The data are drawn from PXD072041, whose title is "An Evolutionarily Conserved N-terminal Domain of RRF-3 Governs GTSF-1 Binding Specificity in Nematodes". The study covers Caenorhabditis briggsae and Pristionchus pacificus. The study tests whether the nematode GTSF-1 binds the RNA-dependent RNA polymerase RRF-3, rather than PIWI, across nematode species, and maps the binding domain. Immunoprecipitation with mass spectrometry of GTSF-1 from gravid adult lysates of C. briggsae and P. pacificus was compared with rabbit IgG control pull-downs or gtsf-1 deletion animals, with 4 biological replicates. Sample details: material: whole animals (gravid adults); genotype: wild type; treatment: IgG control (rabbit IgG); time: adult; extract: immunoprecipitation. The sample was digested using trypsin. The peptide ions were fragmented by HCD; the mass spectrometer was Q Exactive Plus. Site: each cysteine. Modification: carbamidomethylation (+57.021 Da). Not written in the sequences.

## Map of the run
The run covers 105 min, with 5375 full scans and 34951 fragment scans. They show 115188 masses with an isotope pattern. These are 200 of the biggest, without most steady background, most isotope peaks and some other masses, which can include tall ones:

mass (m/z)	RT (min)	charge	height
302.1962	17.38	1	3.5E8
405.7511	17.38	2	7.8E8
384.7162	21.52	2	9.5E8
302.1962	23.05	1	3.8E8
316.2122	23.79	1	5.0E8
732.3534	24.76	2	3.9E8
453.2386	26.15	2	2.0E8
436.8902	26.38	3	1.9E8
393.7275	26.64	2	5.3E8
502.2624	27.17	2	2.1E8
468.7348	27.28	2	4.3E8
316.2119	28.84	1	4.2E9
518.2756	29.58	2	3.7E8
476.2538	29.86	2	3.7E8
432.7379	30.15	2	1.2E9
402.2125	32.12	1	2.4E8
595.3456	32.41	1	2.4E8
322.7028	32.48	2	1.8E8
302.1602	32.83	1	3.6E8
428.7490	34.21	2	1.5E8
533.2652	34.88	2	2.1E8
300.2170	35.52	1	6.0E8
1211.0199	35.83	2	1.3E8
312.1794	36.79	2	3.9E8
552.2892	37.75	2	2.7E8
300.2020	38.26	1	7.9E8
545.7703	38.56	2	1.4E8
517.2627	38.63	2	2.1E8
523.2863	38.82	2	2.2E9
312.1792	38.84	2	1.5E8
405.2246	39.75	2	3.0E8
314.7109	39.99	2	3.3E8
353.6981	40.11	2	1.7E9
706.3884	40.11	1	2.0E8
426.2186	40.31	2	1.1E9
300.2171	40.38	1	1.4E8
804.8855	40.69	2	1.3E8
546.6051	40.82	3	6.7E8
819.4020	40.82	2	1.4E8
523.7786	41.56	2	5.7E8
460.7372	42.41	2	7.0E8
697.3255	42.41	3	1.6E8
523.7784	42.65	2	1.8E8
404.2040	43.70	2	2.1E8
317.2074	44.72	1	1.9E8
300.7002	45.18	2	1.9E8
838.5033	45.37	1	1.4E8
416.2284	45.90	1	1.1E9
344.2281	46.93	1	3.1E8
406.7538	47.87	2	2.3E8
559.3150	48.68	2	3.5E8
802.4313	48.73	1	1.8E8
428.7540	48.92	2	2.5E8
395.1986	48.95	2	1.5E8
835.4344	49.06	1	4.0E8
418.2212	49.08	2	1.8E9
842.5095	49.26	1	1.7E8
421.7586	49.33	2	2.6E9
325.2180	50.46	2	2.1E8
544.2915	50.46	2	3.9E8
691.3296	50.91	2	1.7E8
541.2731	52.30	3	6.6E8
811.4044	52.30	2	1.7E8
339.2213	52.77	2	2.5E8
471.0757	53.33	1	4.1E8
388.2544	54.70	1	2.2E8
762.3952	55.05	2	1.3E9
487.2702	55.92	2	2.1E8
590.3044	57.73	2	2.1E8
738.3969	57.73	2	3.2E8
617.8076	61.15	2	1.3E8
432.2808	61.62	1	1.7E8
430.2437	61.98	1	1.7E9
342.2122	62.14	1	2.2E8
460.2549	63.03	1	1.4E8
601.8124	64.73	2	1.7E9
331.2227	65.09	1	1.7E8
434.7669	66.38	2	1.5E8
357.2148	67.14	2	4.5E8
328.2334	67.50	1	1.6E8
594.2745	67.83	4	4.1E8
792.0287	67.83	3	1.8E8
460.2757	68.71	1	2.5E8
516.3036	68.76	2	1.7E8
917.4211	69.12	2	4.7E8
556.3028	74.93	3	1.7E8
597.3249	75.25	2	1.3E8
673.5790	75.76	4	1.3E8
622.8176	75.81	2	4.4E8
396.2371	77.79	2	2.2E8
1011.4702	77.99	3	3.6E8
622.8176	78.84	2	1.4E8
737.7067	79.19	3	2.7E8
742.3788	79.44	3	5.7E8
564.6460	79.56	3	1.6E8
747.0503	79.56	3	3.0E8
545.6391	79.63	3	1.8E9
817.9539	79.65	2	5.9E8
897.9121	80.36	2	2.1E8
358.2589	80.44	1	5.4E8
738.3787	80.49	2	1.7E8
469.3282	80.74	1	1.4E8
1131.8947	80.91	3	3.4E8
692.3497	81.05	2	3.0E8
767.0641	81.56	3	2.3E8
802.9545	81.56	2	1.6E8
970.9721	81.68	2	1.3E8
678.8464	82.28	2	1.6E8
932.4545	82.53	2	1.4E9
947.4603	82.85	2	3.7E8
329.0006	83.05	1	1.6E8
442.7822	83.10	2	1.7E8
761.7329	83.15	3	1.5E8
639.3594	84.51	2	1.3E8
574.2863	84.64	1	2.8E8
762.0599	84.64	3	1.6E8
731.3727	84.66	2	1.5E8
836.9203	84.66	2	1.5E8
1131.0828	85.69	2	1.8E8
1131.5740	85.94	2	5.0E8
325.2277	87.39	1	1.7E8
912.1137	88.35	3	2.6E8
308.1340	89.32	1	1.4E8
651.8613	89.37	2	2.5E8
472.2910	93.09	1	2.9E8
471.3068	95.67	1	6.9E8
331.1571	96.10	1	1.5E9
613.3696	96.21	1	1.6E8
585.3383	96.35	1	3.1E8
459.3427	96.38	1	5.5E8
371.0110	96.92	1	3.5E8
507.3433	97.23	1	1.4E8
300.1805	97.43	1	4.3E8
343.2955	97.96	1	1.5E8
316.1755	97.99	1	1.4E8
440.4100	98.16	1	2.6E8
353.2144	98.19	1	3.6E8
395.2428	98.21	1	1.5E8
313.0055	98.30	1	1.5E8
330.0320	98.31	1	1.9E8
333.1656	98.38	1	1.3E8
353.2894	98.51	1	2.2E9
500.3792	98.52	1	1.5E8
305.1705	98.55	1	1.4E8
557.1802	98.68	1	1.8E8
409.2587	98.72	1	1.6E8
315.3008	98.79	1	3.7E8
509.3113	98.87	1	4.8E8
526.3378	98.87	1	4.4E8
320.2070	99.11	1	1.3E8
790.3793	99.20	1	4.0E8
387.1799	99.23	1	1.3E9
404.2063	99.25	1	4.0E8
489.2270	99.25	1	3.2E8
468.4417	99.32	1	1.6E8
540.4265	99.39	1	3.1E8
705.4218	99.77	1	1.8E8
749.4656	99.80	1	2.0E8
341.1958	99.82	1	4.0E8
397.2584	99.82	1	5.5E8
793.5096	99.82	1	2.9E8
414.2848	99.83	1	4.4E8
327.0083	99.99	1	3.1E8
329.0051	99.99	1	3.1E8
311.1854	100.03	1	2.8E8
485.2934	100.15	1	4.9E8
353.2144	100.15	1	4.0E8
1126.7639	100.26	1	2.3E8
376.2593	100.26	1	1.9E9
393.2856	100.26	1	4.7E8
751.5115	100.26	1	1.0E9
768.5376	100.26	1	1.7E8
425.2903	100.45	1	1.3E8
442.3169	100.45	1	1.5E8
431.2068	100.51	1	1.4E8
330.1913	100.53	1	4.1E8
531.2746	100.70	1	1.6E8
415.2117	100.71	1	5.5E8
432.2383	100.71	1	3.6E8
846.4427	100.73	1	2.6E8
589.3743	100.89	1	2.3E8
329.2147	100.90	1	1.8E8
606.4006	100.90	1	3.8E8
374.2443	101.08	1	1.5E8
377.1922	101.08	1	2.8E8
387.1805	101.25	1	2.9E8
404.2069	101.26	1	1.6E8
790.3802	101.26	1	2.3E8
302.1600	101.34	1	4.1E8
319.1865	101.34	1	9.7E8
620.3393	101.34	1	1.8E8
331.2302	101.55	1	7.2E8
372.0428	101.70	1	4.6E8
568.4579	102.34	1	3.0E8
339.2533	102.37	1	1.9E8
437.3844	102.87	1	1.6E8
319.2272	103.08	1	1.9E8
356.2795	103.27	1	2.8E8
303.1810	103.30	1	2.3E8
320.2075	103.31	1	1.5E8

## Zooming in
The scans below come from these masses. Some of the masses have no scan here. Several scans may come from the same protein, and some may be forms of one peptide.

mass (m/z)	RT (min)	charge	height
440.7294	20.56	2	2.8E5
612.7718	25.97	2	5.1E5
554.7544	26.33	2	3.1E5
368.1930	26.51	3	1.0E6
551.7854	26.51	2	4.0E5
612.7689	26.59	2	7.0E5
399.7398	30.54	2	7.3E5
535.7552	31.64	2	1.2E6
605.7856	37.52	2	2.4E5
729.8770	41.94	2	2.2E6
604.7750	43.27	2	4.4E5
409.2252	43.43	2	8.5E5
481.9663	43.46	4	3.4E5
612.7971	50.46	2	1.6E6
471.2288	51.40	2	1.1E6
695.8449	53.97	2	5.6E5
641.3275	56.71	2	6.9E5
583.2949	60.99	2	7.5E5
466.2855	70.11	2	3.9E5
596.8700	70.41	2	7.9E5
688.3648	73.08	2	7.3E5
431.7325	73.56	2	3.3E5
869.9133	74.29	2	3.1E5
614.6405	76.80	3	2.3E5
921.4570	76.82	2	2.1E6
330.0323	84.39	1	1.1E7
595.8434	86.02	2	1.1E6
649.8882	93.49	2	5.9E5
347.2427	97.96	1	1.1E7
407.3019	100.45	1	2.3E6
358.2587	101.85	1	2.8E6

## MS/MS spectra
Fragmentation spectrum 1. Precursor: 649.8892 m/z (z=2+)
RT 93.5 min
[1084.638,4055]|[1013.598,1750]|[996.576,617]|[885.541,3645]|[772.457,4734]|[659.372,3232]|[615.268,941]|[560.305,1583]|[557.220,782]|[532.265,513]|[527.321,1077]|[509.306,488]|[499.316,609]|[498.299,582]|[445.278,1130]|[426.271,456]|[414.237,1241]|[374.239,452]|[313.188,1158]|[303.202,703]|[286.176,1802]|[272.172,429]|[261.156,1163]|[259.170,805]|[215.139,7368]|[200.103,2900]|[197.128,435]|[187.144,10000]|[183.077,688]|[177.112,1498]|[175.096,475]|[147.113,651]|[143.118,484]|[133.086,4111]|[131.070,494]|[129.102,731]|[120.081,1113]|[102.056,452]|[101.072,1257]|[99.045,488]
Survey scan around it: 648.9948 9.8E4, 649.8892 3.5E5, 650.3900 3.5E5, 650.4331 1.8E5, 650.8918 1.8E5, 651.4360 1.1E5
What each peak is: 147.11 (y1), 261.16 (y2), 374.24 (y3), 445.28 (y4), 560.31 (y5), 659.37 (y6), 772.46 (y7), 885.54 (y8), 1013.60 (y9), 1084.64 (y10), 215.14 (b2), 286.18 (b3), 414.24 (b4), 527.32 (b5), 129.10 (y1-H2O), 996.58 (y9-NH3), 498.30 (y9-H2O²⁺), 197.13 (b2-H2O), 509.31 (b5-H2O), 187.14 (a2), 200.10 (internal-AQ), 313.19 (internal-LAQ), 426.27 (internal-LAQL), 101.07 (Imm-Q)
Putative peptide: TLAQLIVDALNK
Probability: 0.99
Source protein: non-specific serine/threonine protein kinase (WBGene00101247, A0A2A6BY02, Pristionchus pacificus)

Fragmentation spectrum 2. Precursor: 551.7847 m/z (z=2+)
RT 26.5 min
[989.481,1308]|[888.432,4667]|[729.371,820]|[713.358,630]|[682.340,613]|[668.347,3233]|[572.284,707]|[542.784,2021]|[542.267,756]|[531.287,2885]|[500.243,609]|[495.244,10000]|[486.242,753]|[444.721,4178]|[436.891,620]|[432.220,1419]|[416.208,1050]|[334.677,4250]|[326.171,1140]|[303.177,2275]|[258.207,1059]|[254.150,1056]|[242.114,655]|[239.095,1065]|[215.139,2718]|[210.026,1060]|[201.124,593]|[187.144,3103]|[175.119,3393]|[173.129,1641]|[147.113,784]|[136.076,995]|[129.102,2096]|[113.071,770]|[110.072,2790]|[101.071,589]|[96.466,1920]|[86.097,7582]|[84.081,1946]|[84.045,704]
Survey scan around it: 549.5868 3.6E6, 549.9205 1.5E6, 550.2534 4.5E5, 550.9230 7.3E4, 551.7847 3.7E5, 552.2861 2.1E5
What each peak is: 175.12 (y1), 303.18 (y2), 432.22 (y3), 531.29 (y4), 668.35 (y5), 334.68 (y5²⁺), 416.21 (y6²⁺), 888.43 (y7), 444.72 (y7²⁺), 989.48 (y8), 495.24 (y8²⁺), 215.14 (b2), 572.28 (b5), 486.24 (y8-H2O²⁺), 254.15 (b3-H2O), 187.14 (a2), 542.78 (prec-H2O²⁺), 84.05 (Imm-E-H2O), 86.10 (Imm-L/I), 101.07 (Imm-Q), 110.07 (Imm-H), 136.08 (Imm-Y)
Putative peptide: ITGYHVEQR
Probability: 0.99
Source protein: non-specific serine/threonine protein kinase (WBGene00101247, A0A2A6BY02, Pristionchus pacificus)

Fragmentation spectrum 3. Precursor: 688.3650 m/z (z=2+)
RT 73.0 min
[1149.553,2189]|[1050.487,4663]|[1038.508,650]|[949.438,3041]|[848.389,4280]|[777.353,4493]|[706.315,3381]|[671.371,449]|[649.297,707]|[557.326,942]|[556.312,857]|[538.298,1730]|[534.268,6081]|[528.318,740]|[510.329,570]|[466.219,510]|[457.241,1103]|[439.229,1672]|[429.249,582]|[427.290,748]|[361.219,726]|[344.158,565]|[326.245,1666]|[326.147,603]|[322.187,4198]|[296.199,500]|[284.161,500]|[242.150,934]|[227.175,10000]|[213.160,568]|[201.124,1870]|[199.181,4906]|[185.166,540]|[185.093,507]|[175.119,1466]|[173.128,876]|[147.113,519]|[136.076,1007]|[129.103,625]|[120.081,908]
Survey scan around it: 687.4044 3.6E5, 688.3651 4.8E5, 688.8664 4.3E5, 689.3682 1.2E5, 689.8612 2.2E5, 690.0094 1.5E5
What each peak is: 175.12 (y1), 322.19 (y2), 534.27 (y4), 649.30 (y5), 706.32 (y6), 777.35 (y7), 848.39 (y8), 949.44 (y9), 1050.49 (y10), 1149.55 (y11), 227.18 (b2), 326.25 (b3), 427.29 (b4), 466.22 (y9-H2O²⁺), 510.33 (b5-H2O), 199.18 (a2), 173.13 (internal-VT-CO), 185.17 (internal-LV-CO), 201.12 (internal-VT), 213.16 (internal-LV), 120.08 (Imm-F)
Putative peptide: LLVTTAAGDPDFR
Probability: 0.99
Source protein: non-specific serine/threonine protein kinase (WBGene00101247, A0A2A6BY02, Pristionchus pacificus)

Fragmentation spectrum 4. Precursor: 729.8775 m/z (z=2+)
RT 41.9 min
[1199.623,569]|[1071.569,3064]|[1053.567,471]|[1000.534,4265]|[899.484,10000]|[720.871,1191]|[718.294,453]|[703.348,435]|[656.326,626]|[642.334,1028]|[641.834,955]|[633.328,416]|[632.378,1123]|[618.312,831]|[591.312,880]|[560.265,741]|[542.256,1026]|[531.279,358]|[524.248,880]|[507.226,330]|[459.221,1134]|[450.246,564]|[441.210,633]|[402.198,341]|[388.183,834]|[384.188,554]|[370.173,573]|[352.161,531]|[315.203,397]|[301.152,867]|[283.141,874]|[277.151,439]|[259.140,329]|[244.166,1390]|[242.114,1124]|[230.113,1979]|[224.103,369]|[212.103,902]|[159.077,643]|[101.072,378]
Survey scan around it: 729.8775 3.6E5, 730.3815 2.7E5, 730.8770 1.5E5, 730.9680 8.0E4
What each peak is: 244.17 (y2), 315.20 (y3), 531.28 (y5), 618.31 (y6), 899.48 (y9), 450.25 (y9²⁺), 1000.53 (y10), 1071.57 (y11), 1199.62 (y12), 159.08 (b2), 388.18 (b4), 459.22 (b5), 560.27 (b6), 1053.57 (y11-H2O), 591.31 (y12-H2O²⁺), 641.83 (y13-H2O²⁺), 642.33 (y13-NH3²⁺), 242.11 (b3-H2O), 370.17 (b4-H2O), 441.21 (b5-H2O), 542.26 (b6-H2O), 720.87 (prec-H2O²⁺), 212.10 (internal-TQ-H2O), 230.11 (internal-TQ), 283.14 (internal-TQA-H2O), 301.15 (internal-TQA), 402.20 (internal-TQAT), 101.07 (Imm-Q)
Putative peptide: ASTQATPALSSEAPK
Probability: 0.99
Source protein: Probable NADH dehydrogenase [ubiquinone] iron-sulfur protein 7, mitochondrial (WBGene00304376, A0A8R1Z3U8, Pristionchus pacificus)

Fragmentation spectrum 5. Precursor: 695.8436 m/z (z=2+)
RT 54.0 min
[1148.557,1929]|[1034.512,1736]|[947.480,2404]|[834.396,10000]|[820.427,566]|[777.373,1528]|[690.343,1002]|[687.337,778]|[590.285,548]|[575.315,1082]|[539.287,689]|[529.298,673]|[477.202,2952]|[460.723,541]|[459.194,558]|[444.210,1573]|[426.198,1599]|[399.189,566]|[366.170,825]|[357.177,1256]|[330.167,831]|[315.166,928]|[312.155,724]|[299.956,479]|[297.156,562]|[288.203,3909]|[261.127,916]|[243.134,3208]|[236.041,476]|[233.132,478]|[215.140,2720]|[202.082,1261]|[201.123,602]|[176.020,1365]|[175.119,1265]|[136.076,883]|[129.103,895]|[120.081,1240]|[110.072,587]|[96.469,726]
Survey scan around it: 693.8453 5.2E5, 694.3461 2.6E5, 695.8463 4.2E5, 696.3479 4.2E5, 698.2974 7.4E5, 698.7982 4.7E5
What each peak is: 175.12 (y1), 288.20 (y2), 575.32 (y5), 690.34 (y6), 777.37 (y7), 834.40 (y8), 947.48 (y9), 1034.51 (y10), 1148.56 (y11), 243.13 (b2), 357.18 (b3), 444.21 (b4), 426.20 (b4-H2O), 539.29 (b5-H2O), 215.14 (a2), 687.34 (prec-NH3²⁺), 201.12 (internal-SL), 202.08 (internal-NS), 297.16 (internal-NSL-H2O), 315.17 (internal-NSL)
Putative peptide: LENSLGSDTADIR
Probability: 0.99
Source protein: non-specific serine/threonine protein kinase (WBGene00101247, A0A2A6BY02, Pristionchus pacificus)

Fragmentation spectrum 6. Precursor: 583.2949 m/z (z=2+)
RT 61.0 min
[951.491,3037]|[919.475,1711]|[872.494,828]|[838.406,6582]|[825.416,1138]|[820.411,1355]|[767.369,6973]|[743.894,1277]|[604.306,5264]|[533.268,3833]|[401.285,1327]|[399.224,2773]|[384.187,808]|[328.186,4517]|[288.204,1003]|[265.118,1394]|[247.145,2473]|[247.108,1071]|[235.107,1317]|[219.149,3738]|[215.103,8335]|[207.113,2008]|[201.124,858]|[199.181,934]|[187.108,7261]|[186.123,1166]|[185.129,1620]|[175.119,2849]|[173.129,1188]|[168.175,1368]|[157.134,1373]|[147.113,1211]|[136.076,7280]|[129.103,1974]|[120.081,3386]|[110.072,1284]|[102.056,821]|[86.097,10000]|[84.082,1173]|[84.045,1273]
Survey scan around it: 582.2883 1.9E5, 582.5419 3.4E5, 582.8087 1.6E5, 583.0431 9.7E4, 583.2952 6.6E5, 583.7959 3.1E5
What each peak is: 175.12 (y1), 533.27 (y5), 604.31 (y6), 767.37 (y7), 384.19 (y7²⁺), 838.41 (y8), 951.49 (y9), 215.10 (b2), 328.19 (b3), 399.22 (b4), 187.11 (a2), 157.13 (internal-LA-CO), 185.13 (internal-LA), 207.11 (internal-AY-CO), 235.11 (internal-AY), 84.05 (Imm-E-H2O), 86.10 (Imm-L/I), 102.06 (Imm-E), 136.08 (Imm-Y)
Putative peptide: DVLAYAGETAR
Probability: 0.99
Source protein: non-specific serine/threonine protein kinase (WBGene00101247, A0A2A6BY02, Pristionchus pacificus)

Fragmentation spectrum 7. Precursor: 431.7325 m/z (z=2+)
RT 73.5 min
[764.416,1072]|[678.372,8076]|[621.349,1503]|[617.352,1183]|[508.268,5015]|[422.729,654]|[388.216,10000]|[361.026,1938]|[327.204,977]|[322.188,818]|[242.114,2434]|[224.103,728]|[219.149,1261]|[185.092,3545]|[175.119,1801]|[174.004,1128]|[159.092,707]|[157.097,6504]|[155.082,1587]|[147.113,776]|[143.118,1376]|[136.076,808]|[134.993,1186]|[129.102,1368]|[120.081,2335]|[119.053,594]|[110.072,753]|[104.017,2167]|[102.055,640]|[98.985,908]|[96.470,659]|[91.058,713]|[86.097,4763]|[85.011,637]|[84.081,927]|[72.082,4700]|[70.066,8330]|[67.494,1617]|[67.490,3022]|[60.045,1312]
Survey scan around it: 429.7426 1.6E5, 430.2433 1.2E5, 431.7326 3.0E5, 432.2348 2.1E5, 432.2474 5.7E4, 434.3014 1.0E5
What each peak is: 175.12 (y1), 322.19 (y2), 508.27 (y3), 621.35 (y4), 678.37 (y5), 388.22 (y6²⁺), 185.09 (b2), 242.11 (b3), 224.10 (b3-H2O), 60.05 (a1), 157.10 (a2), 422.73 (prec-H2O²⁺), 155.08 (internal-PG), 70.07 (Imm-P), 86.10 (Imm-L/I), 120.08 (Imm-F), 159.09 (Imm-W)
Putative peptide: SPGIWFR
Probability: 0.99
Source protein: non-specific serine/threonine protein kinase (WBGene00101247, A0A2A6BY02, Pristionchus pacificus)

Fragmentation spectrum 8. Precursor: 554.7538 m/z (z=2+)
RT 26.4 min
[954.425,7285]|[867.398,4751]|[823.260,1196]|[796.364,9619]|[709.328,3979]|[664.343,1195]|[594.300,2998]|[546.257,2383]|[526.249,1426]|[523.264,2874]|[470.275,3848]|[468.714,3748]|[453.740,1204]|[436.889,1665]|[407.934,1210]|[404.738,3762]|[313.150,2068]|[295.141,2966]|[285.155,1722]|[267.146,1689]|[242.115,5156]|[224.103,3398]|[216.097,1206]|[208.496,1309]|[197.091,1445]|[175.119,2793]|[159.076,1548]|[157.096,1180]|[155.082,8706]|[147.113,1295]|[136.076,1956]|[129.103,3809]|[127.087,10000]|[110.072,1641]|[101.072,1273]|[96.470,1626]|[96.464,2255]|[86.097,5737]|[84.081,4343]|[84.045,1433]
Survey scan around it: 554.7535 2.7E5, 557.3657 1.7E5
What each peak is: 175.12 (y1), 523.26 (y4), 594.30 (y5), 709.33 (y6), 796.36 (y7), 867.40 (y8), 954.43 (y9), 526.25 (y10²⁺), 155.08 (b2), 242.12 (b3), 313.15 (b4), 468.71 (y9-H2O²⁺), 224.10 (b3-H2O), 295.14 (b4-H2O), 127.09 (a2), 285.16 (a4), 159.08 (internal-SA), 84.05 (Imm-Q-NH3), 101.07 (Imm-Q), 136.08 (Imm-Y)
Putative peptide: GPSASDAGQYR
Probability: 0.99
Source protein: non-specific serine/threonine protein kinase (WBGene00101247, A0A2A6BY02, Pristionchus pacificus)

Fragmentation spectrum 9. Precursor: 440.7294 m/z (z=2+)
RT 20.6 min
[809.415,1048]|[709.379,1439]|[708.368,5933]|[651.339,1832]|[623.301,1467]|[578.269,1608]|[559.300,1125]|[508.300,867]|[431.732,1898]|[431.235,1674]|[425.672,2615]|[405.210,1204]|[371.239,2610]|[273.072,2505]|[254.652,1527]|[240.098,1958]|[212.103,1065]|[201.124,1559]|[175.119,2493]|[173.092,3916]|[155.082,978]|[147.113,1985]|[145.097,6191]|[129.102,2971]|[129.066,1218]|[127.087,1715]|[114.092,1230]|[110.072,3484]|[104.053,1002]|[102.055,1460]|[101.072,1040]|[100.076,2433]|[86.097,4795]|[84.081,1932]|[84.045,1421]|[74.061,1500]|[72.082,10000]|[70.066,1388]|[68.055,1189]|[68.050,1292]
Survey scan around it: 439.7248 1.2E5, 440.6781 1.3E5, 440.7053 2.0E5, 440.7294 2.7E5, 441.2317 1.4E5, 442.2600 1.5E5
What each peak is: 147.11 (y1), 708.37 (y7), 809.42 (y8), 405.21 (y8²⁺), 173.09 (b2), 129.10 (y1-H2O), 201.12 (y2-NH3), 155.08 (b2-H2O), 212.10 (b3-H2O), 145.10 (a2), 74.06 (Imm-T), 84.08 (Imm-K-NH3)
Putative peptide: ATGNTFAAK
Probability: 0.99
Source protein: non-specific serine/threonine protein kinase (WBGene00101247, A0A2A6BY02, Pristionchus pacificus)

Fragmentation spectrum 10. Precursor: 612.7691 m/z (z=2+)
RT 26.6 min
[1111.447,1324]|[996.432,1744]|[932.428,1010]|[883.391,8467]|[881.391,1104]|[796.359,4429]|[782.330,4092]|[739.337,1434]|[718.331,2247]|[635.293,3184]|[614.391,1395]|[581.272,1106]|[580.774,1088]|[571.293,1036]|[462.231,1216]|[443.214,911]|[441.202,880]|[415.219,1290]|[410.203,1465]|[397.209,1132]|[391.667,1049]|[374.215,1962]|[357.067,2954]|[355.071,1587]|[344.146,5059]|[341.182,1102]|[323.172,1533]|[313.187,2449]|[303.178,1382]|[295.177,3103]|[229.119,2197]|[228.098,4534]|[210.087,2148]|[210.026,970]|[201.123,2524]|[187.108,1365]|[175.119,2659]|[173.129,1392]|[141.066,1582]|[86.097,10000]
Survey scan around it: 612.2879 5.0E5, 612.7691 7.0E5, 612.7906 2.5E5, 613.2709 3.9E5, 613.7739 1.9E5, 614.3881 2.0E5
What each peak is: 175.12 (y1), 303.18 (y2), 374.22 (y3), 635.29 (y5), 782.33 (y6), 391.67 (y6²⁺), 881.39 (y7), 441.20 (y7²⁺), 996.43 (y8), 1111.45 (y9), 229.12 (b2), 344.15 (b3), 443.21 (b4), 571.29 (y5-CH4SO), 718.33 (y6-CH4SO), 932.43 (y8-CH4SO), 201.12 (a2), 415.22 (a4), 580.77 (prec-CH4SO²⁺), 86.10 (Imm-L/I), 581.27 (prec-CH4SO²⁺+i)
Putative peptide: LDDVM[Oxidation]NM[Oxidation]AQR
Probability: 0.99
Source protein: Probable NADH dehydrogenase [ubiquinone] iron-sulfur protein 7, mitochondrial (WBGene00304376, A0A8R1Z3U8, Pristionchus pacificus)

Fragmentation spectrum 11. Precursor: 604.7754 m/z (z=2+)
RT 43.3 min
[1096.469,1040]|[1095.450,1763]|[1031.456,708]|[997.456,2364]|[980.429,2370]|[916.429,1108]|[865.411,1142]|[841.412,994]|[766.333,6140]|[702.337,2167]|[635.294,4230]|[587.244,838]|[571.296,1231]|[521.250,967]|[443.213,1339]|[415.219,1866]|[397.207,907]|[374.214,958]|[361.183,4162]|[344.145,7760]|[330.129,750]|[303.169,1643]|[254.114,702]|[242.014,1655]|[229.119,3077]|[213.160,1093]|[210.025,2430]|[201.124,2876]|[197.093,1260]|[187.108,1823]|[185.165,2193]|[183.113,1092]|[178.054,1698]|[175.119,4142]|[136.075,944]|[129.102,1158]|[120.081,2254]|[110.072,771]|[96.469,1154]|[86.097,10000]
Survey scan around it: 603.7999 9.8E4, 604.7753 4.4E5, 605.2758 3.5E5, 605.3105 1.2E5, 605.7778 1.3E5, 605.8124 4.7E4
Compared with scan 10, the neutral mass is about 15.99 Da lighter. The peaks in common include that scan's b2, b3, b4, y1, y3 and y5. Shifted by that mass: that scan's y6 to 766.33, y8 to 980.43, y9 to 1095.45.
What each peak is: 175.12 (y1), 374.21 (y3), 521.25 (y4), 635.29 (y5), 766.33 (y6), 980.43 (y8), 1095.45 (y9), 229.12 (b2), 344.15 (b3), 443.21 (b4), 571.30 (y5-CH4SO), 702.34 (y6-CH4SO), 916.43 (y8-CH4SO), 1031.46 (y9-CH4SO), 201.12 (a2), 415.22 (a4), 330.13 (internal-DDV), 86.10 (Imm-L/I)
Putative peptide: LDDVMNM[Oxidation]AQR
Probability: 0.99
Source protein: Probable NADH dehydrogenase [ubiquinone] iron-sulfur protein 7, mitochondrial (WBGene00304376, A0A8R1Z3U8, Pristionchus pacificus)

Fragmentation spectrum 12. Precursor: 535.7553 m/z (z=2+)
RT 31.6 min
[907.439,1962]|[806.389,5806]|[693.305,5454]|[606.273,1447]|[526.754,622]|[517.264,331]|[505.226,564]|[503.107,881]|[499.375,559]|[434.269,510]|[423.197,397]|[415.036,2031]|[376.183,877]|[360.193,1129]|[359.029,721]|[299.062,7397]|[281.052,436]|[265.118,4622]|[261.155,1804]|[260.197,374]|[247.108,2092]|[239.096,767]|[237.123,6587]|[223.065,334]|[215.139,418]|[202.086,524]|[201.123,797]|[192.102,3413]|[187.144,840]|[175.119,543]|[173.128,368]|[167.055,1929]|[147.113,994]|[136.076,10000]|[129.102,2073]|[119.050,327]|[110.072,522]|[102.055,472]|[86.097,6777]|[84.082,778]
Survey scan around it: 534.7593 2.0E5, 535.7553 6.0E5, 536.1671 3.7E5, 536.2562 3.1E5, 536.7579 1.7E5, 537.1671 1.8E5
What each peak is: 147.11 (y1), 261.16 (y2), 376.18 (y3), 505.23 (y4), 606.27 (y5), 693.31 (y6), 806.39 (y7), 907.44 (y8), 265.12 (b2), 129.10 (y1-H2O), 247.11 (b2-H2O), 360.19 (b3-H2O), 237.12 (a2), 526.75 (prec-H2O²⁺), 173.13 (internal-IS-CO), 187.14 (internal-TI-CO), 201.12 (internal-IS), 215.14 (internal-TI), 84.08 (Imm-K-NH3), 86.10 (Imm-L/I), 102.06 (Imm-E), 136.08 (Imm-Y)
Putative peptide: YTISTEDNK
Probability: 0.99
Source protein: non-specific serine/threonine protein kinase (WBGene00101247, A0A2A6BY02, Pristionchus pacificus)

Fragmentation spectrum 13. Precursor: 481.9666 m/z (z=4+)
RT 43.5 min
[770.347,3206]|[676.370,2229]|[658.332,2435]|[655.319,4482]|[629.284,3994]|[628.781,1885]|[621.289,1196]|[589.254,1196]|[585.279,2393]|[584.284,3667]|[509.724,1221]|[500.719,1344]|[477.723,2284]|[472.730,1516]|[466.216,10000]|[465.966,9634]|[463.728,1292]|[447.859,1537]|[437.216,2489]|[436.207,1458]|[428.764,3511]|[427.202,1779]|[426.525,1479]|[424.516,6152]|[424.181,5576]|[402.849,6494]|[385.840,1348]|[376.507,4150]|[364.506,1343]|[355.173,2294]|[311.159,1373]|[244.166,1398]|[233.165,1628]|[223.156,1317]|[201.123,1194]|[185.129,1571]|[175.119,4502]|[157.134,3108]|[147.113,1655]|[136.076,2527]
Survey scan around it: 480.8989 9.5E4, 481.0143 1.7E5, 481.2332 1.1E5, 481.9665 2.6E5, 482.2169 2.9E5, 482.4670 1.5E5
What each peak is: 175.12 (y1), 437.22 (y3), 584.28 (y4), 655.32 (y5), 770.35 (y6), 311.16 (b5²⁺), 436.21 (b7²⁺), 509.72 (b8²⁺), 385.84 (b9³⁺), 424.18 (b10³⁺), 447.86 (b11³⁺), 427.20 (b7-H2O²⁺), 500.72 (b8-H2O²⁺), 465.97 (prec-CH4SO⁴⁺), 136.08 (Imm-Y), 424.52 (b10³⁺+i), 466.22 (prec-CH4SO⁴⁺+i)
Putative peptide: HRPTEYSM[Oxidation]HDAFFDR
Probability: 0.99
Source protein: non-specific serine/threonine protein kinase (WBGene00101247, A0A2A6BY02, Pristionchus pacificus)

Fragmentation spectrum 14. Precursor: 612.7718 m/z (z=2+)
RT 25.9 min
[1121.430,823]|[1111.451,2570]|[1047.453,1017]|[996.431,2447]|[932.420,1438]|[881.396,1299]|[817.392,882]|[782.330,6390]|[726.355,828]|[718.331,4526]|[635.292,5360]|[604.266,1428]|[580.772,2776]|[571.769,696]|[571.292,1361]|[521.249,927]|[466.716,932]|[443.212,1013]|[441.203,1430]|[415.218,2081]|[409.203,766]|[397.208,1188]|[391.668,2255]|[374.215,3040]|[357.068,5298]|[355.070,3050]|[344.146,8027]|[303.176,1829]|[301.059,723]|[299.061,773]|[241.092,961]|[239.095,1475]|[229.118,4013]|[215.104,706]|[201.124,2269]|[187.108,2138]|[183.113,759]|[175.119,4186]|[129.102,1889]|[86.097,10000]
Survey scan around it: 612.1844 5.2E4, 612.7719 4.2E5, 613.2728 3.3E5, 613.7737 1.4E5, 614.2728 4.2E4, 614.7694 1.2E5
The same precursor as scan 10. Shared peaks include that scan's y3, y5, y6, y6²⁺, y7, y7²⁺, y8 and y9.
What each peak is: 175.12 (y1), 303.18 (y2), 374.22 (y3), 521.25 (y4), 635.29 (y5), 782.33 (y6), 391.67 (y6²⁺), 881.40 (y7), 441.20 (y7²⁺), 996.43 (y8), 1111.45 (y9), 229.12 (b2), 344.15 (b3), 443.21 (b4), 571.29 (y5-CH4SO), 718.33 (y6-CH4SO), 409.20 (y7-CH4SO²⁺), 932.42 (y8-CH4SO), 1047.45 (y9-CH4SO), 201.12 (a2), 415.22 (a4), 580.77 (prec-CH4SO²⁺), 187.11 (internal-DV-CO), 215.10 (internal-DV), 86.10 (Imm-L/I)
Putative peptide: LDDVM[Oxidation]NM[Oxidation]AQR
Probability: 0.99
Source protein: Probable NADH dehydrogenase [ubiquinone] iron-sulfur protein 7, mitochondrial (WBGene00304376, A0A8R1Z3U8, Pristionchus pacificus)

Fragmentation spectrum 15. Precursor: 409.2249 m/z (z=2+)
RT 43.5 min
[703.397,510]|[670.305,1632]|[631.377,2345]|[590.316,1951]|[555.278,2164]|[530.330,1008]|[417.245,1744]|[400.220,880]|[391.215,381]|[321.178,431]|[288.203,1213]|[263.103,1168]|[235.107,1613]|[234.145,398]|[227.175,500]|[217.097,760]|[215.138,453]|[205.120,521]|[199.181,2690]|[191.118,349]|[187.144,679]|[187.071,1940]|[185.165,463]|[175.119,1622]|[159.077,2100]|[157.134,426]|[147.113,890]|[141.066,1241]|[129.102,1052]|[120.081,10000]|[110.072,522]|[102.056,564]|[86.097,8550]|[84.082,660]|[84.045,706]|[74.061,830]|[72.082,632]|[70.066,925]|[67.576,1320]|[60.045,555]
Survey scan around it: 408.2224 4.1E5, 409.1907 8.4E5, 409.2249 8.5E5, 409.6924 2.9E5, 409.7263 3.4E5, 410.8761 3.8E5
What each peak is: 175.12 (y1), 288.20 (y2), 417.25 (y3), 530.33 (y4), 631.38 (y5), 187.07 (b2), 159.08 (a2), 400.22 (prec-H2O²⁺), 74.06 (Imm-T), 84.05 (Imm-E-H2O), 86.10 (Imm-L/I), 102.06 (Imm-E)
Putative peptide: GETLELR
Probability: 0.85
Source protein: non-specific serine/threonine protein kinase (WBGene00101247, A0A2A6BY02, Pristionchus pacificus)

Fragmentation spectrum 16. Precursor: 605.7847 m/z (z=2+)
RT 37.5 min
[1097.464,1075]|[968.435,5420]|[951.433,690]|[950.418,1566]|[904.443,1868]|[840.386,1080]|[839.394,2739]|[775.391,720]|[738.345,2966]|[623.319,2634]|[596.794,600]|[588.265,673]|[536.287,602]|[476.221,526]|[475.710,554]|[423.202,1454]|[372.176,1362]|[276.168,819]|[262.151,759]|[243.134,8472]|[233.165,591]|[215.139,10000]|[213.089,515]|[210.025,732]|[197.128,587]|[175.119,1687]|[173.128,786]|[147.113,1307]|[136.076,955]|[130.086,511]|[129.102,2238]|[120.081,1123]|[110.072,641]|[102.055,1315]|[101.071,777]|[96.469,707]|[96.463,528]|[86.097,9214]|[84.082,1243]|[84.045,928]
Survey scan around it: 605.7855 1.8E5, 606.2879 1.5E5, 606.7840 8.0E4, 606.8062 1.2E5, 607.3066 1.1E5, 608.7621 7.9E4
What each peak is: 175.12 (y1), 276.17 (y2), 423.20 (y3), 536.29 (y4), 623.32 (y5), 738.35 (y6), 839.39 (y7), 968.44 (y8), 243.13 (b2), 372.18 (b3), 775.39 (y7-CH4SO), 904.44 (y8-CH4SO), 950.42 (y8-H2O), 215.14 (a2), 84.05 (Imm-E-H2O), 86.10 (Imm-L/I), 102.06 (Imm-E)
Putative peptide: LEETDSIM[Oxidation]TR
Probability: 0.99
Source protein: non-specific serine/threonine protein kinase (WBGene00101247, A0A2A6BY02, Pristionchus pacificus)

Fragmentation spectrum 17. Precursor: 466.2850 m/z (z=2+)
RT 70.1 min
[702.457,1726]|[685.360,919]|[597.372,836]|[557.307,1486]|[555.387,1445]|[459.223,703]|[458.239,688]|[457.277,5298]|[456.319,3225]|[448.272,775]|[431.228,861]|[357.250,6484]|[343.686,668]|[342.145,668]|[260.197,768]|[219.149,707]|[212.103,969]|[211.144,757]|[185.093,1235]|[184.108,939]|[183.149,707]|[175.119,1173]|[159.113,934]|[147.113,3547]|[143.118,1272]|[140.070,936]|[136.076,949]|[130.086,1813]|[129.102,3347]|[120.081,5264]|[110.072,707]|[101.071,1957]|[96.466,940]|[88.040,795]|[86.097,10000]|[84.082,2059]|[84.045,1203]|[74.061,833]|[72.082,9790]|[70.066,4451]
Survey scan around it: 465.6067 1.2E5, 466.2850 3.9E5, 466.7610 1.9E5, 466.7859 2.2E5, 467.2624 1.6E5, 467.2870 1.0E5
What each peak is: 147.11 (y1), 260.20 (y2), 357.25 (y3), 456.32 (y4), 555.39 (y5), 702.46 (y6), 129.10 (y1-H2O), 130.09 (y1-NH3), 212.10 (b2-H2O), 458.24 (b4-H2O), 459.22 (b4-NH3), 557.31 (b5-H2O), 101.07 (a1), 457.28 (prec-H2O²⁺), 183.15 (internal-PL-CO), 211.14 (internal-PL), 70.07 (Imm-P), 72.08 (Imm-V), 74.06 (Imm-T), 84.05 (Imm-Q-NH3), 84.08 (Imm-K-NH3), 86.10 (Imm-L/I), 120.08 (Imm-F)
Putative peptide: QTFVVPLK
Probability: 0.99
Source protein: non-specific serine/threonine protein kinase (WBGene00101247, A0A2A6BY02, Pristionchus pacificus)

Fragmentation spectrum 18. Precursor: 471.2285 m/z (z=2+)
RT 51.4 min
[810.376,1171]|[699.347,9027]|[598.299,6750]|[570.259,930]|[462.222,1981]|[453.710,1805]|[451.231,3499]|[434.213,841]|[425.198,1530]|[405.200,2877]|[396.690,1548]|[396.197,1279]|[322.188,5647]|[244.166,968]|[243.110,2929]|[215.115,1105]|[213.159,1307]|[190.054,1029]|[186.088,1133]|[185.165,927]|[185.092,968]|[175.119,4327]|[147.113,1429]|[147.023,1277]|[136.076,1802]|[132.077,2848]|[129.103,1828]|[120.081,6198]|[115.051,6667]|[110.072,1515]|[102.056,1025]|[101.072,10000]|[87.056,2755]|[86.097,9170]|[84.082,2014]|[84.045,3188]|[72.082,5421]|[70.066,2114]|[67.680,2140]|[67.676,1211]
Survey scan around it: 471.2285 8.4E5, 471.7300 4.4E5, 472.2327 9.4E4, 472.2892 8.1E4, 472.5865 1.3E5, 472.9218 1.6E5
What each peak is: 175.12 (y1), 322.19 (y2), 451.23 (y3), 598.30 (y4), 699.35 (y5), 115.05 (b2), 243.11 (b3), 810.38 (y6-NH3), 405.20 (y6-H2O²⁺), 87.06 (a2), 215.12 (a3), 462.22 (prec-H2O²⁺), 186.09 (internal-GQ), 84.05 (Imm-E-H2O), 101.07 (Imm-Q), 102.06 (Imm-E), 120.08 (Imm-F)
Putative peptide: GGQTFEFR
Probability: 0.99
Source protein: non-specific serine/threonine protein kinase (WBGene00101247, A0A2A6BY02, Pristionchus pacificus)

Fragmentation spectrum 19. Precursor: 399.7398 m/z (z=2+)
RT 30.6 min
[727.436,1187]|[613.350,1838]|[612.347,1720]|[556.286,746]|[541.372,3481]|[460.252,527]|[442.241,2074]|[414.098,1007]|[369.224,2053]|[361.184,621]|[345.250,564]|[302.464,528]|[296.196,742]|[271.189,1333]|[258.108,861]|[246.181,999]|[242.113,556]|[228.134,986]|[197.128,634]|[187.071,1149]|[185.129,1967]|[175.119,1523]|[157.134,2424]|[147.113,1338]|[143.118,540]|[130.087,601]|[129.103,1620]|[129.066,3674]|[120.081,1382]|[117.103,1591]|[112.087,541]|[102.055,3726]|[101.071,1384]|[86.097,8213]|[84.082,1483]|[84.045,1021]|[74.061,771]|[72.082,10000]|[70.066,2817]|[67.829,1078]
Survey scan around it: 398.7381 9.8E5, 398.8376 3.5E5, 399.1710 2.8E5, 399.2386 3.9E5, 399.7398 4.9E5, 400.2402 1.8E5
What each peak is: 147.11 (y1), 246.18 (y2), 345.25 (y3), 541.37 (y5), 271.19 (y5²⁺), 727.44 (y7), 129.07 (b2), 258.11 (b3), 129.10 (y1-H2O), 130.09 (y1-NH3), 101.07 (a2), 296.20 (internal-PVV), 70.07 (Imm-P), 72.08 (Imm-V), 84.05 (Imm-E-H2O), 84.08 (Imm-K-NH3), 102.06 (Imm-E)
Putative peptide: AGEPVVVK
Probability: 0.99
Source protein: non-specific serine/threonine protein kinase (WBGene00101247, A0A2A6BY02, Pristionchus pacificus)

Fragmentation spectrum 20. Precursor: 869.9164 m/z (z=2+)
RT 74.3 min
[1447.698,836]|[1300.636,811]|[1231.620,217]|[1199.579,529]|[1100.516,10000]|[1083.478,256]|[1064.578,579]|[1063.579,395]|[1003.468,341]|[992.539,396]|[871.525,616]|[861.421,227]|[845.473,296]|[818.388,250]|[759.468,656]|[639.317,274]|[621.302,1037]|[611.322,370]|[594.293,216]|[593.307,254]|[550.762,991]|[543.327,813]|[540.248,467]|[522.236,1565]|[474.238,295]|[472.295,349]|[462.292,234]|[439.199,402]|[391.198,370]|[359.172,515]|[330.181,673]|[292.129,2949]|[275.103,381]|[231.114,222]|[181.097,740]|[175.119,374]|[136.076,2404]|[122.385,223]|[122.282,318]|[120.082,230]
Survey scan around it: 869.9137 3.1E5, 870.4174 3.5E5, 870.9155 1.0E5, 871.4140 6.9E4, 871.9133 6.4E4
What each peak is: 175.12 (y1), 472.30 (y4), 543.33 (y5), 818.39 (y7), 1003.47 (y9), 1100.52 (y10), 550.76 (y10²⁺), 1199.58 (y11), 1300.64 (y12), 1447.70 (y13), 292.13 (b2), 439.20 (b3), 540.25 (b4), 639.32 (b5), 1083.48 (y10-NH3), 275.10 (b2-NH3), 522.24 (b4-H2O), 621.30 (b5-H2O), 611.32 (a5), 120.08 (Imm-F), 136.08 (Imm-Y)
Putative peptide: YQFTVPGQCDAPTVR
Probability: 0.99
Source protein: non-specific serine/threonine protein kinase (WBGene00101247, A0A2A6BY02, Pristionchus pacificus)

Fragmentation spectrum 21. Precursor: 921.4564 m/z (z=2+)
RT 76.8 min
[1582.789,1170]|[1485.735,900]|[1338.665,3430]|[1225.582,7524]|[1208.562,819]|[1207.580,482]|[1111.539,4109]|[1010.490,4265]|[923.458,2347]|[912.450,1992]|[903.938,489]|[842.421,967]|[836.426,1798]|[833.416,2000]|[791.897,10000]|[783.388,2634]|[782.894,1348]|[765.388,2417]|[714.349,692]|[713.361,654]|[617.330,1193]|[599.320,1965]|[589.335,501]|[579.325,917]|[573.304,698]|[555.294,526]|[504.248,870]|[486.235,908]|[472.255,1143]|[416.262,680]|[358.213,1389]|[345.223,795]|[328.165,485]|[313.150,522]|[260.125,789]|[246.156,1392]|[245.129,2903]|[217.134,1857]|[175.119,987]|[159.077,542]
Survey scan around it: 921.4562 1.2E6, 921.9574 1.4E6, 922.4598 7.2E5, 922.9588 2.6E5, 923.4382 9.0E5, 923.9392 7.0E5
What each peak is: 175.12 (y1), 246.16 (y2), 345.22 (y3), 416.26 (y4), 579.33 (y5), 765.39 (y7), 836.43 (y8), 923.46 (y9), 1010.49 (y10), 1111.54 (y11), 1225.58 (y12), 1338.67 (y13), 1485.74 (y14), 1582.79 (y15), 791.90 (y15²⁺), 842.42 (y16²⁺), 159.08 (b2), 260.13 (b3), 504.25 (b5), 617.33 (b6), 1207.58 (y12-H2O), 1208.56 (y12-NH3), 782.89 (y15-H2O²⁺), 783.39 (y15-NH3²⁺), 833.42 (y16-H2O²⁺), 486.24 (b5-H2O), 599.32 (b6-H2O), 713.36 (b7-H2O), 714.35 (b7-NH3), 589.34 (a6), 912.45 (prec-H2O²⁺), 217.13 (internal-PF-CO), 245.13 (internal-PF), 358.21 (internal-PFL), 472.26 (internal-PFLN), 573.30 (internal-PFLNT)
Putative peptide: TGTPFLNTSSAGEYAVAR
Probability: 0.99
Source protein: Probable NADH dehydrogenase [ubiquinone] iron-sulfur protein 7, mitochondrial (WBGene00304376, A0A8R1Z3U8, Pristionchus pacificus)

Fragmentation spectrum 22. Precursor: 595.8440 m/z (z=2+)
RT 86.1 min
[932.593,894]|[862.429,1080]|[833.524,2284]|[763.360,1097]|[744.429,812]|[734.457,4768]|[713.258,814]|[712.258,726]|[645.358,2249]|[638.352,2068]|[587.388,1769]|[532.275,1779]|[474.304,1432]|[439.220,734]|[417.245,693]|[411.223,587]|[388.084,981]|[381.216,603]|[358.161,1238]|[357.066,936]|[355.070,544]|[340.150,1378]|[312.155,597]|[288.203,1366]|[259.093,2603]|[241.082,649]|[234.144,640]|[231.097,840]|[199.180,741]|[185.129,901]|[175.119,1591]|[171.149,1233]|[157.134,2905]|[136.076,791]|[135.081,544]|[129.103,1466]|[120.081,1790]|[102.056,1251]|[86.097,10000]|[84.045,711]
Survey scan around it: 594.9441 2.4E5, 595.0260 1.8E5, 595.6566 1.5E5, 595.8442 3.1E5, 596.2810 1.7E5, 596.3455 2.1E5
What each peak is: 175.12 (y1), 288.20 (y2), 474.30 (y4), 587.39 (y5), 734.46 (y6), 833.52 (y7), 932.59 (y8), 259.09 (b2), 358.16 (b3), 241.08 (b2-H2O), 340.15 (b3-H2O), 439.22 (b4-H2O), 102.06 (a1), 231.10 (a2), 84.05 (Imm-E-H2O), 86.10 (Imm-L/I), 120.08 (Imm-F)
Putative peptide: EEVVFLSVIR
Probability: 0.99
Source protein: non-specific serine/threonine protein kinase (WBGene00101247, A0A2A6BY02, Pristionchus pacificus)

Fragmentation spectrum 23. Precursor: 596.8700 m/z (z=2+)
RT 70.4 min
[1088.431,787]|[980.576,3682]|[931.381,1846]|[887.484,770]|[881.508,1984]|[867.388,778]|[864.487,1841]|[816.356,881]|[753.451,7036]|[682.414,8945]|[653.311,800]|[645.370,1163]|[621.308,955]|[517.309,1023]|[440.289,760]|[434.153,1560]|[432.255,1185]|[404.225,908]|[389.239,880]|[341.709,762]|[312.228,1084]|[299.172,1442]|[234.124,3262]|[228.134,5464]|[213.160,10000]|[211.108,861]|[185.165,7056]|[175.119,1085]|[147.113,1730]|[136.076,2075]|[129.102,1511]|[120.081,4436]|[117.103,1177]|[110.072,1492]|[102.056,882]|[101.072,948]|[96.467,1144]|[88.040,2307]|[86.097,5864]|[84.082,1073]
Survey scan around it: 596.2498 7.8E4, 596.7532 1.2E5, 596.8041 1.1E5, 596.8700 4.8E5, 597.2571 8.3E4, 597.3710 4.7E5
What each peak is: 147.11 (y1), 389.24 (y3), 682.41 (y6), 341.71 (y6²⁺), 753.45 (y7), 881.51 (y8), 980.58 (y9), 213.16 (b2), 312.23 (b3), 440.29 (b4), 129.10 (y1-H2O), 864.49 (y8-NH3), 432.26 (y8-H2O²⁺), 185.17 (a2), 228.13 (internal-VQ), 299.17 (internal-VQA), 84.08 (Imm-K-NH3), 86.10 (Imm-L/I), 101.07 (Imm-Q), 102.06 (Imm-E)
Putative peptide: LVVQAPPVIEK
Probability: 0.99
Source protein: non-specific serine/threonine protein kinase (WBGene00101247, A0A2A6BY02, Pristionchus pacificus)

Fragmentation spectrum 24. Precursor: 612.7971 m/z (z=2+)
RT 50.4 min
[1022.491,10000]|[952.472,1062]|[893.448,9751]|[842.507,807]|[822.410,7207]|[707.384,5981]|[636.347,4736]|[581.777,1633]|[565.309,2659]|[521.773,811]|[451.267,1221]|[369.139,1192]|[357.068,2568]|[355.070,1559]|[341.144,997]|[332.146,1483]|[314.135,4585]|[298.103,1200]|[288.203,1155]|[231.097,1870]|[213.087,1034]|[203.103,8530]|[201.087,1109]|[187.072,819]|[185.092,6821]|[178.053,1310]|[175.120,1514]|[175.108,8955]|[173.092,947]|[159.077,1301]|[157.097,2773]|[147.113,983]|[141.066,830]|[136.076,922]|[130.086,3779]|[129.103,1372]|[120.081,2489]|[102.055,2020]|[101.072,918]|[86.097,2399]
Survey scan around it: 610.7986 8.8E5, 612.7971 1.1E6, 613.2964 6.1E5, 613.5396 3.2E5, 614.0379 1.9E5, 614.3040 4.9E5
What each peak is: 175.12 (y1), 288.20 (y2), 451.27 (y3), 565.31 (y4), 636.35 (y5), 707.38 (y6), 822.41 (y7), 893.45 (y8), 1022.49 (y9), 203.10 (b2), 332.15 (b3), 185.09 (b2-H2O), 314.14 (b3-H2O), 175.11 (a2), 159.08 (internal-AD-CO), 173.09 (internal-EA-CO), 187.07 (internal-AD), 201.09 (internal-EA), 213.09 (internal-TE-H2O), 231.10 (internal-TE), 86.10 (Imm-L/I), 102.06 (Imm-E), 136.08 (Imm-Y)
Putative peptide: TTEADAANYIR
Probability: 0.99
Source protein: non-specific serine/threonine protein kinase (WBGene00101247, A0A2A6BY02, Pristionchus pacificus)

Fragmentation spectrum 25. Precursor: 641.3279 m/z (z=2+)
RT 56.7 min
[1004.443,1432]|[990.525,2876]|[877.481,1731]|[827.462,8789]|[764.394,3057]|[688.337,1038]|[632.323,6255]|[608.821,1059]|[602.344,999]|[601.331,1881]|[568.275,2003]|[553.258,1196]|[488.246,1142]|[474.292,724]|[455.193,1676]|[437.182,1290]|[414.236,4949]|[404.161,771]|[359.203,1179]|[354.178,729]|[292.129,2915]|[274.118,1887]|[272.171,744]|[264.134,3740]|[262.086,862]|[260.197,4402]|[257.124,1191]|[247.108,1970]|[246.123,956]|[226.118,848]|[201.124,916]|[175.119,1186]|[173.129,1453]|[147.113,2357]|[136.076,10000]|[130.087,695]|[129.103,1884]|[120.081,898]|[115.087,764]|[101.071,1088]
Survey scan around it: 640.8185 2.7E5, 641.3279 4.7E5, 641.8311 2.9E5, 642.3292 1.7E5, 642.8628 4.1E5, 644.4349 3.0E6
What each peak is: 147.11 (y1), 260.20 (y2), 474.29 (y4), 827.46 (y7), 414.24 (y7²⁺), 990.53 (y8), 292.13 (b2), 455.19 (b3), 129.10 (y1-H2O), 130.09 (y1-NH3), 274.12 (b2-H2O), 437.18 (b3-H2O), 1004.44 (b8-H2O), 101.07 (a1), 264.13 (a2), 632.32 (prec-H2O²⁺), 226.12 (internal-PQ), 257.12 (internal-QQ), 354.18 (internal-PQQ), 568.28 (internal-PQQVD), 136.08 (Imm-Y)
Putative peptide: QYYPQQVDIK
Probability: 0.99
Source protein: non-specific serine/threonine protein kinase (WBGene00101247, A0A2A6BY02, Pristionchus pacificus)

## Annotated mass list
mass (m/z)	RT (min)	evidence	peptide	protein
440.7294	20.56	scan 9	ATGNTFAAK	non-specific serine/threonine protein kinase (A0A2A6BY02)
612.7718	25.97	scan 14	LDDVM[Oxidation]NM[Oxidation]AQR	Probable NADH dehydrogenase [ubiquinone] iron-sulfur protein 7, mitochondrial (A0A8R1Z3U8)
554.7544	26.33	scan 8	GPSASDAGQYR	non-specific serine/threonine protein kinase (A0A2A6BY02)
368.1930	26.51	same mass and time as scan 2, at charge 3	ITGYHVEQR	non-specific serine/threonine protein kinase (A0A2A6BY02)
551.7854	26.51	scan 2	ITGYHVEQR	non-specific serine/threonine protein kinase (A0A2A6BY02)
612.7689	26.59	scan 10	LDDVM[Oxidation]NM[Oxidation]AQR	Probable NADH dehydrogenase [ubiquinone] iron-sulfur protein 7, mitochondrial (A0A8R1Z3U8)
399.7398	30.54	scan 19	AGEPVVVK	non-specific serine/threonine protein kinase (A0A2A6BY02)
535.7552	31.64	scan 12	YTISTEDNK	non-specific serine/threonine protein kinase (A0A2A6BY02)
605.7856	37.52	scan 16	LEETDSIM[Oxidation]TR	non-specific serine/threonine protein kinase (A0A2A6BY02)
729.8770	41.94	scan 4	ASTQATPALSSEAPK	Probable NADH dehydrogenase [ubiquinone] iron-sulfur protein 7, mitochondrial (A0A8R1Z3U8)
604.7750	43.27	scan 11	LDDVMNM[Oxidation]AQR	Probable NADH dehydrogenase [ubiquinone] iron-sulfur protein 7, mitochondrial (A0A8R1Z3U8)
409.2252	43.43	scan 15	GETLELR	non-specific serine/threonine protein kinase (A0A2A6BY02)
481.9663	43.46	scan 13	HRPTEYSM[Oxidation]HDAFFDR	non-specific serine/threonine protein kinase (A0A2A6BY02)
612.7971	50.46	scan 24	TTEADAANYIR	non-specific serine/threonine protein kinase (A0A2A6BY02)
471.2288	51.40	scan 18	GGQTFEFR	non-specific serine/threonine protein kinase (A0A2A6BY02)
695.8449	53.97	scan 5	LENSLGSDTADIR	non-specific serine/threonine protein kinase (A0A2A6BY02)
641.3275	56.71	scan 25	QYYPQQVDIK	non-specific serine/threonine protein kinase (A0A2A6BY02)
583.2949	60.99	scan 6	DVLAYAGETAR	non-specific serine/threonine protein kinase (A0A2A6BY02)
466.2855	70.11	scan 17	QTFVVPLK	non-specific serine/threonine protein kinase (A0A2A6BY02)
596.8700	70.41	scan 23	LVVQAPPVIEK	non-specific serine/threonine protein kinase (A0A2A6BY02)
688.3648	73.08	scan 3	LLVTTAAGDPDFR	non-specific serine/threonine protein kinase (A0A2A6BY02)
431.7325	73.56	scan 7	SPGIWFR	non-specific serine/threonine protein kinase (A0A2A6BY02)
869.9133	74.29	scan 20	YQFTVPGQCDAPTVR	non-specific serine/threonine protein kinase (A0A2A6BY02)
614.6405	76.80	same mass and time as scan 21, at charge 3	TGTPFLNTSSAGEYAVAR	Probable NADH dehydrogenase [ubiquinone] iron-sulfur protein 7, mitochondrial (A0A8R1Z3U8)
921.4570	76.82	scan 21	TGTPFLNTSSAGEYAVAR	Probable NADH dehydrogenase [ubiquinone] iron-sulfur protein 7, mitochondrial (A0A8R1Z3U8)
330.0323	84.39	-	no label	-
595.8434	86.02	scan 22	EEVVFLSVIR	non-specific serine/threonine protein kinase (A0A2A6BY02)
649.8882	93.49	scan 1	TLAQLIVDALNK	non-specific serine/threonine protein kinase (A0A2A6BY02)
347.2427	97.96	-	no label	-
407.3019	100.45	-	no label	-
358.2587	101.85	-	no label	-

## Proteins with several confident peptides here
- Scans 1, 2, 3, 5, 6, 7, 8, 9, 12, 13, 15, 16, 17, 18, 19, 20, 22, 23, 24 and 25: 20 peptides of non-specific serine/threonine protein kinase (WBGene00101247, A0A2A6BY02, Pristionchus pacificus). These scans cover residues 178-188, 1237-1249, 1474-1481, 1553-1564, 1591-1597, 1669-1676, 5283-5293, 5350-5362, 5468-5482, 5605-5613, 5747-5757, 6131-6137, 6163-6171, 6275-6282, 6343-6352, 6381-6389, 6453-6463, 6672-6686, 6773-6782 and 6953-6962 of its 7269 residues.
- Scans 4, 10, 11, 14 and 21: 3 peptides of Probable NADH dehydrogenase [ubiquinone] iron-sulfur protein 7, mitochondrial (WBGene00304376, A0A8R1Z3U8, Pristionchus pacificus). These scans cover residues 17-31 and 36-63 of its 200 residues.